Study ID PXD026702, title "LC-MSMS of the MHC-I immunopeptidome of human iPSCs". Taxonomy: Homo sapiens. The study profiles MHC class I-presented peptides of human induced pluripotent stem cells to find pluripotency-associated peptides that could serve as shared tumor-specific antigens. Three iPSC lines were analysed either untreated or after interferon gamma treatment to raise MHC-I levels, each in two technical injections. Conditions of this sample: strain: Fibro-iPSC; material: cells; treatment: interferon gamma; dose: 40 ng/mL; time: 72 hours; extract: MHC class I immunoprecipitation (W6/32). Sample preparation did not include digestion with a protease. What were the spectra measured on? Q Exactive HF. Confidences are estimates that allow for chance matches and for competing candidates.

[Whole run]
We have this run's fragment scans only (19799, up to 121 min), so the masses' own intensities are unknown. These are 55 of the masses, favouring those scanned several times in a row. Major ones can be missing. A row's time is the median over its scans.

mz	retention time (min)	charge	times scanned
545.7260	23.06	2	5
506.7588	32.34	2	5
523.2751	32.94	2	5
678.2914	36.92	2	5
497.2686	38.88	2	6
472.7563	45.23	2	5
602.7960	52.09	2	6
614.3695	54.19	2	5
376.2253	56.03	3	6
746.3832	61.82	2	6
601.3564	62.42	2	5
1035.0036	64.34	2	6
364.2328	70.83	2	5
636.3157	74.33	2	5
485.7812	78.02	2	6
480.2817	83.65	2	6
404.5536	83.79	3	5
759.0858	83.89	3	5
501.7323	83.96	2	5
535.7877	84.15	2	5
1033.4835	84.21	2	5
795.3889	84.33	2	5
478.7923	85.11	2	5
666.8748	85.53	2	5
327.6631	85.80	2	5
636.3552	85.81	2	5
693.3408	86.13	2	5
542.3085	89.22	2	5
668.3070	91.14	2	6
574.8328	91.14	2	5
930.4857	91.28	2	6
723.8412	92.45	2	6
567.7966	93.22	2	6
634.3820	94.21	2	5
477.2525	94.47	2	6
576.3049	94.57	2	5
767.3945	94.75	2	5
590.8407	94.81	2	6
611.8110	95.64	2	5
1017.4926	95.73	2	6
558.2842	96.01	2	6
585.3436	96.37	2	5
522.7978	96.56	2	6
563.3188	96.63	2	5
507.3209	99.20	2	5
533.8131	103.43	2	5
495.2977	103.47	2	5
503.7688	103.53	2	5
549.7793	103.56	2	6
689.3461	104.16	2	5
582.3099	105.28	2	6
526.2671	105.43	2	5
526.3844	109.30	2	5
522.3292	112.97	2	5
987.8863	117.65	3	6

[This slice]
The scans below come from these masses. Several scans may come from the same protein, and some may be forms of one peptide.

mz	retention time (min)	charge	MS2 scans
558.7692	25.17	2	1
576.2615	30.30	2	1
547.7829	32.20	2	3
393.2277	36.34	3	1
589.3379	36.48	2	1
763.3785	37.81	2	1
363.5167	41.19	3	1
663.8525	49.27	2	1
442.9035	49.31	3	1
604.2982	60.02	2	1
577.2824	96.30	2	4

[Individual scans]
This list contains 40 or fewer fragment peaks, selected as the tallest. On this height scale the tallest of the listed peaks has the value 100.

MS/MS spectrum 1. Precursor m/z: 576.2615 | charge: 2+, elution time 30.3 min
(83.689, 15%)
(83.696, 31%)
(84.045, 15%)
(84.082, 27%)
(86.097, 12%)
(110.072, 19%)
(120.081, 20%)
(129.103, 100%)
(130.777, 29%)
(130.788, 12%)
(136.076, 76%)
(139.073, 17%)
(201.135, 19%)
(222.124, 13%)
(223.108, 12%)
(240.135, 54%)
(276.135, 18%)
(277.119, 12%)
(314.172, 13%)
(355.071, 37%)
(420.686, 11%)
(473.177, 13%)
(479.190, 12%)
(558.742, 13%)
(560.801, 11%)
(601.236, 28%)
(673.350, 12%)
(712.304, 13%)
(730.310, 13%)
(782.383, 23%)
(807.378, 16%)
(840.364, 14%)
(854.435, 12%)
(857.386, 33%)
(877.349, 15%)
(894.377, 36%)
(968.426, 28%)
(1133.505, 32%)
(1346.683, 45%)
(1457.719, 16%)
Likeliest peptide: EKYDGHQQF
Conf.: 0.90
From: E3 ubiquitin-protein ligase SIAH1 (SIAH1, Q8IUQ4)
Peak identities: 84.05 (imm E-H2O); 84.08 (imm K-NH3); 110.07 (imm H); 120.08 (imm F); 136.08 (imm Y); 240.14 (b2-H2O); 276.14 (y2-H2O); 277.12 (y2-NH3); 420.69 (b7-H2O^2); 473.18 (internal-YDGH); 712.30 (b6-H2O); 730.31 (b6); 840.36 (b7-H2O); 877.35 (y7-NH3); 894.38 (y7); 968.43 (b8-H2O)

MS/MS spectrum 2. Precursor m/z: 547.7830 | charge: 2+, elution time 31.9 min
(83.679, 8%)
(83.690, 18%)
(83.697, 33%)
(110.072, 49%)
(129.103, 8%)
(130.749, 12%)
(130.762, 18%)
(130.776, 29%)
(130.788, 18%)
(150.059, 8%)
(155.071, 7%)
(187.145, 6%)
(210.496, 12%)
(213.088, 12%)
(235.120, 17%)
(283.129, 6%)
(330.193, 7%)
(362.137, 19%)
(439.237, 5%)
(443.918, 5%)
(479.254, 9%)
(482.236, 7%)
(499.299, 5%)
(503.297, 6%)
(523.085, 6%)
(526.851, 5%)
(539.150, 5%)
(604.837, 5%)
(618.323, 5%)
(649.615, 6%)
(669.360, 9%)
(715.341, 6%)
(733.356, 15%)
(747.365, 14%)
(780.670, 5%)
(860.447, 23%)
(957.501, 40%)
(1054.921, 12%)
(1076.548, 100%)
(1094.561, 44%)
Likeliest peptide: HPLEDRNTI
Conf.: 0.99
From: GTP-binding protein 4 (GTPBP4, Q9BZE4)
Peak identities: 110.07 (imm H); 235.12 (b2); 330.19 (b3-H2O); 479.25 (y8^2); 482.24 (b8^2); 503.30 (y4); 618.32 (y5); 747.37 (y6); 860.45 (y7); 957.50 (y8); 1094.56 (precursor)

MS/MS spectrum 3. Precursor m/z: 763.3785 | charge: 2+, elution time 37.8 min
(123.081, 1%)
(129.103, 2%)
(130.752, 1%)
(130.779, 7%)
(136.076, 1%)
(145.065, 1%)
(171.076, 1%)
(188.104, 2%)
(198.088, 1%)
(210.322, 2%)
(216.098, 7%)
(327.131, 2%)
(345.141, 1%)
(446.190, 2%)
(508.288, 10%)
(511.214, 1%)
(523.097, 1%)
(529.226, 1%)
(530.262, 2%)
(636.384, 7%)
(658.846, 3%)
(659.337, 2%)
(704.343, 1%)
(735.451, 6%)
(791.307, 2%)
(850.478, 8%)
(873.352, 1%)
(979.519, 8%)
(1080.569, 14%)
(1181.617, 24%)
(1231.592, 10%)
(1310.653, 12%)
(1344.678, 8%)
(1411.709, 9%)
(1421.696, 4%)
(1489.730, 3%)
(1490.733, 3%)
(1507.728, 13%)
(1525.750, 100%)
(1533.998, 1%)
Likeliest peptide: NTETTEDVKGRIY
Conf.: 0.99
From: Condensin complex subunit 1 (NCAPD2, Q15021)
Peak identities: 136.08 (imm Y); 188.10 (a2); 198.09 (b2-H2O); 216.10 (b2); 327.13 (b3-H2O); 345.14 (b3); 446.19 (b4); 508.29 (y4); 529.23 (b5-H2O); 636.38 (y5); 735.45 (y6); 791.31 (b7); 850.48 (y7); 873.35 (b8-NH3); 979.52 (y8); 1080.57 (y9); 1181.62 (y10); 1231.59 (b11); 1310.65 (y11); 1344.68 (b12); 1411.71 (y12); 1525.75 (precursor)

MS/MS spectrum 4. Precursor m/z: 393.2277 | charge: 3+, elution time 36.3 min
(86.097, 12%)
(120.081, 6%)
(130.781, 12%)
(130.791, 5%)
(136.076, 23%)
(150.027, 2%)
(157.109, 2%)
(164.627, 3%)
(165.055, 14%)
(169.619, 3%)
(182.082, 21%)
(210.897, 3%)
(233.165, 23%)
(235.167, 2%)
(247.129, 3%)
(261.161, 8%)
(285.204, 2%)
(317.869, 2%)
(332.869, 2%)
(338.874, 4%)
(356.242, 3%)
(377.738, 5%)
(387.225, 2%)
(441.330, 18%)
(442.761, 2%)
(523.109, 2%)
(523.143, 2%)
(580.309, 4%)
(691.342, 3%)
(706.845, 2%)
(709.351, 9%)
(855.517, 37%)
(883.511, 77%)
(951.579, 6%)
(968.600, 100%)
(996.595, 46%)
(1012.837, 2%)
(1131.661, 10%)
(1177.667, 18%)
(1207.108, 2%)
Likeliest peptide: RKALERELY
Conf.: 0.99
From: DNA-directed RNA polymerase II subunit RPB1 (POLR2A, P24928)
Peak identities: 86.10 (imm L/I); 136.08 (imm Y); 169.62 (b3-H2O^2); 182.08 (y1); 235.17 (b4^2); 285.20 (b2); 356.24 (b3); 377.74 (b6^2); 387.23 (precursor-H2O^3); 580.31 (y4); 691.34 (y5-H2O); 709.35 (y5); 855.52 (a7); 883.51 (b7); 968.60 (a8); 996.60 (b8); 1177.67 (precursor)

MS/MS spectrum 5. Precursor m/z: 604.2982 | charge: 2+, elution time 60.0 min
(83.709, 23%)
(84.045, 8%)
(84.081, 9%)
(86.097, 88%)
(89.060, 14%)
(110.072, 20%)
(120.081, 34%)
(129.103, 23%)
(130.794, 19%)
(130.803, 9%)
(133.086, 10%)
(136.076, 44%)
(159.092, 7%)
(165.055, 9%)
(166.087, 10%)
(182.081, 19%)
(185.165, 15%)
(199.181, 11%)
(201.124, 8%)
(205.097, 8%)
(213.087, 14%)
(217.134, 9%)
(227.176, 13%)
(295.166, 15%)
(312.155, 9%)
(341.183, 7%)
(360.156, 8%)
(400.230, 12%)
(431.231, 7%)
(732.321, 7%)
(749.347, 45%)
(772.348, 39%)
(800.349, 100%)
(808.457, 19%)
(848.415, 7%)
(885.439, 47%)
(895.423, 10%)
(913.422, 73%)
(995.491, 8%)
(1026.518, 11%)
Likeliest peptide: YSHFQHLLY
Conf.: 0.90
From: BLOC-2 complex member HPS3 (HPS3, Q969F9)
Peak identities: 84.05 (imm Q-NH3); 86.10 (imm L/I); 110.07 (imm H); 120.08 (imm F); 136.08 (imm Y); 182.08 (y1); 199.18 (internal-LL-CO); 227.18 (internal-LL); 295.17 (y2); 800.35 (b6); 895.42 (b7-H2O); 1026.52 (b8)

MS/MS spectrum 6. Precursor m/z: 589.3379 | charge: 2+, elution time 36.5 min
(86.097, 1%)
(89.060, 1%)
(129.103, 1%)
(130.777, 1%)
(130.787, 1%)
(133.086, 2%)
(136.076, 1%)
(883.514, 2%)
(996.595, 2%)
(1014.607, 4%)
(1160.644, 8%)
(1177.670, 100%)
Likeliest peptide: RKALERELY
Conf.: 0.90
From: DNA-directed RNA polymerase II subunit RPB1 (POLR2A, P24928)
Peak identities: 86.10 (imm L/I); 136.08 (imm Y); 883.51 (b7); 996.60 (b8); 1177.67 (precursor)

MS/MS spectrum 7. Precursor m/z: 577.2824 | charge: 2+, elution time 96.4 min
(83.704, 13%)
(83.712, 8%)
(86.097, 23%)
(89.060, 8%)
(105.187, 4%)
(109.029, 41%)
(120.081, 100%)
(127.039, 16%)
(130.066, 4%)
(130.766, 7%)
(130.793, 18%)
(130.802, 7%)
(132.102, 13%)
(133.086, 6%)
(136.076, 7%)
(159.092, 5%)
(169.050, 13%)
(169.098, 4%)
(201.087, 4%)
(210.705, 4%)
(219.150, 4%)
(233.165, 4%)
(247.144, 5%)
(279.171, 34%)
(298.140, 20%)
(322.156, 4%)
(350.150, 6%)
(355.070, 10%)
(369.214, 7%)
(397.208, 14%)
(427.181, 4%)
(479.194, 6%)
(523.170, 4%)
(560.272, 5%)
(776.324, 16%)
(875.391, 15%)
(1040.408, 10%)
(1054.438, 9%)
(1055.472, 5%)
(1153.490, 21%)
Likeliest peptide: YWEPAEVFL
Conf.: 0.99
From: DDB1- and CUL4-associated factor 1 (DCAF1, Q9Y4B6)
Peak identities: 86.10 (imm L/I); 120.08 (imm F); 132.10 (y1); 136.08 (imm Y); 159.09 (imm W); 169.10 (internal-PA); 201.09 (internal-AE); 219.15 (internal-VF-CO); 247.14 (internal-VF); 279.17 (y2); 298.14 (internal-EPA); 322.16 (a2); 350.15 (b2); 397.21 (internal-PAEV); 427.18 (internal-EPAE); 479.19 (b3); 776.32 (b6); 875.39 (b7)

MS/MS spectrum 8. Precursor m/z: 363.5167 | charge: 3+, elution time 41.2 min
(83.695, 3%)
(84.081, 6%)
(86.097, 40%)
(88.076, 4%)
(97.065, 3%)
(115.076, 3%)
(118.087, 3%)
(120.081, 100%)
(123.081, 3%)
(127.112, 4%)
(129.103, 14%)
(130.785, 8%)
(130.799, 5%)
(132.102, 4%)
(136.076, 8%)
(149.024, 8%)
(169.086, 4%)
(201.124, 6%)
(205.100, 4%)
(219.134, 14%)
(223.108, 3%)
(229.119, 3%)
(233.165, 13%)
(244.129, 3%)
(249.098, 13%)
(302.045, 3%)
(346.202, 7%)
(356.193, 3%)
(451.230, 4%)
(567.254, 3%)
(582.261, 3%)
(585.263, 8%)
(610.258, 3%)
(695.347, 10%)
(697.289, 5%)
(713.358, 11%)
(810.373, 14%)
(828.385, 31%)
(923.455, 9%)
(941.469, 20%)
Likeliest peptide: FLDKNDHSL
Conf.: 0.99
From: Citron Rho-interacting kinase (CIT, O14578)
Peak identities: 84.08 (imm K-NH3); 86.10 (imm L/I); 120.08 (imm F); 132.10 (y1); 201.12 (y2-H2O); 219.13 (y2); 229.12 (internal-LD); 233.17 (a2); 244.13 (b4-NH3^2); 356.19 (y3); 567.25 (y5-H2O); 585.26 (y5); 695.35 (y6-H2O); 713.36 (y6); 810.37 (y7-H2O); 828.39 (y7); 923.46 (y8-H2O); 941.47 (y8)

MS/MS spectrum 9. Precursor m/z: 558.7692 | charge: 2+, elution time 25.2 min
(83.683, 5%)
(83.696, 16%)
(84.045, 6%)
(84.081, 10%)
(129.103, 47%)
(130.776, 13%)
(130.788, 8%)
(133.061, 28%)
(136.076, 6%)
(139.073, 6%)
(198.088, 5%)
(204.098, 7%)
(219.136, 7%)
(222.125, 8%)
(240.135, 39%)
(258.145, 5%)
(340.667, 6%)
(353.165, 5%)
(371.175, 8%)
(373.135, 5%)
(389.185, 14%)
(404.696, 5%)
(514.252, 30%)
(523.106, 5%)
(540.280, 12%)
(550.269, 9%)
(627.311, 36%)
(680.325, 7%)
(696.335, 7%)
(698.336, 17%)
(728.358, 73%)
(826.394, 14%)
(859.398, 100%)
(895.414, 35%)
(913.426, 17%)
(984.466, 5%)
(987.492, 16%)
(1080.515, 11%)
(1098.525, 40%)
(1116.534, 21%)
Likeliest peptide: EKMTSTTRY
Conf.: 0.99
From: Pre-mRNA-processing factor 40 homolog A (PRPF40A, O75400)
Peak identities: 84.05 (imm E-H2O); 84.08 (imm K-NH3); 136.08 (imm Y); 240.14 (b2-H2O); 258.15 (b2); 371.18 (b3-H2O); 389.19 (b3); 540.28 (y4); 627.31 (y5); 728.36 (y6); 859.40 (y7); 987.49 (y8); 1116.53 (precursor)

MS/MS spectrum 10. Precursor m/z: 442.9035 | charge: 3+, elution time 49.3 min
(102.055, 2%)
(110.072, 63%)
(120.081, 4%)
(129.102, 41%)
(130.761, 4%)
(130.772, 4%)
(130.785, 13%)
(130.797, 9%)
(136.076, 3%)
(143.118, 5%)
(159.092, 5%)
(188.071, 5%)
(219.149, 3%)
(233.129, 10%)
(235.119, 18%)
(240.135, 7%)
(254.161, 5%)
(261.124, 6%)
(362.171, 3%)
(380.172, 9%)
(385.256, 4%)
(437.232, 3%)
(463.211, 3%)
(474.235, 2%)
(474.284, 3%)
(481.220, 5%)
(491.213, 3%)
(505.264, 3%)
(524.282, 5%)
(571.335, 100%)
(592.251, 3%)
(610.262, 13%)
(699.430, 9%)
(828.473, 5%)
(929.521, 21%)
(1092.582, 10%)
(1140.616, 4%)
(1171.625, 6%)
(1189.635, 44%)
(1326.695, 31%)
Likeliest peptide: HPYTEKPRLW
Conf.: 0.99
From: Kelch domain-containing protein 2 (KLHDC2, Q9Y2U9)
Peak identities: 102.06 (imm E); 110.07 (imm H); 136.08 (imm Y); 159.09 (imm W); 233.13 (internal-PY-CO); 235.12 (b2); 254.16 (internal-PR); 261.12 (internal-PY); 362.17 (internal-PYT); 380.17 (b3-H2O); 437.23 (precursor-NH3^3); 474.28 (y3); 481.22 (b4-H2O); 491.21 (internal-PYTE); 505.26 (b8^2); 571.34 (y4); 610.26 (b5-H2O); 699.43 (y5); 828.47 (y6); 929.52 (y7); 1092.58 (y8); 1171.63 (y9-H2O); 1189.64 (y9); 1326.70 (precursor)

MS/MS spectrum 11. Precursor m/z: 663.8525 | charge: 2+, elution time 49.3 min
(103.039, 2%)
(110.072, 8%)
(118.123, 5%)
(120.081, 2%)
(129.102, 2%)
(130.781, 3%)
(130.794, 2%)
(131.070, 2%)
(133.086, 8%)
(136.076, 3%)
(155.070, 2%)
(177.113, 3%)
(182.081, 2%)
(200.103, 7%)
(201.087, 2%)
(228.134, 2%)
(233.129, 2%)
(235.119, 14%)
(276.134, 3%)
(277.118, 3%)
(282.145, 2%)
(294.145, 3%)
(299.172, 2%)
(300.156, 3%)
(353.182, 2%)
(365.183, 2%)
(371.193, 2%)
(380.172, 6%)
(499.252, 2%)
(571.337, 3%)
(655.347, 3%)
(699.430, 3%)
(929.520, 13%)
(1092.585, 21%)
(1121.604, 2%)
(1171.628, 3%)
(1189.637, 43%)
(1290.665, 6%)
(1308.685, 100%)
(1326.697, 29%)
The same neutral mass as scan 10, at another charge and at about the same time. Shared peaks include that scan's b2, y4, y5, y7, y8 and y9.
Likeliest peptide: HPYTEKPRLW
Conf.: 0.99
From: Kelch domain-containing protein 2 (KLHDC2, Q9Y2U9)
Peak identities: 110.07 (imm H); 136.08 (imm Y); 235.12 (b2); 380.17 (b3-H2O); 571.34 (y4); 699.43 (y5); 929.52 (y7); 1092.59 (y8); 1171.63 (y9-H2O); 1189.64 (y9); 1326.70 (precursor)

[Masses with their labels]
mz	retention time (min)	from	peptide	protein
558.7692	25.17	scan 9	EKMTSTTRY	PRPF40A
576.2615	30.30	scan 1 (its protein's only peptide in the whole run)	EKYDGHQQF	SIAH1 (rests on one peptide)
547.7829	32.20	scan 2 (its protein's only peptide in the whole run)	HPLEDRNTI	GTPBP4 (rests on one peptide)
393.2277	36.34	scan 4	RKALERELY	POLR2A
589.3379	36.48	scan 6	RKALERELY	POLR2A
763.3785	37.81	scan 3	NTETTEDVKGRIY	NCAPD2
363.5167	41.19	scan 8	FLDKNDHSL	CIT
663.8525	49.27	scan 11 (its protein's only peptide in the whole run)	HPYTEKPRLW	KLHDC2 (rests on one peptide)
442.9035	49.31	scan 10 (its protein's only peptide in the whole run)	HPYTEKPRLW	KLHDC2 (rests on one peptide)
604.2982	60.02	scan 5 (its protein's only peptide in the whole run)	YSHFQHLLY	HPS3 (rests on one peptide)
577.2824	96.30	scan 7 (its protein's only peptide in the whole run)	YWEPAEVFL	DCAF1 (rests on one peptide)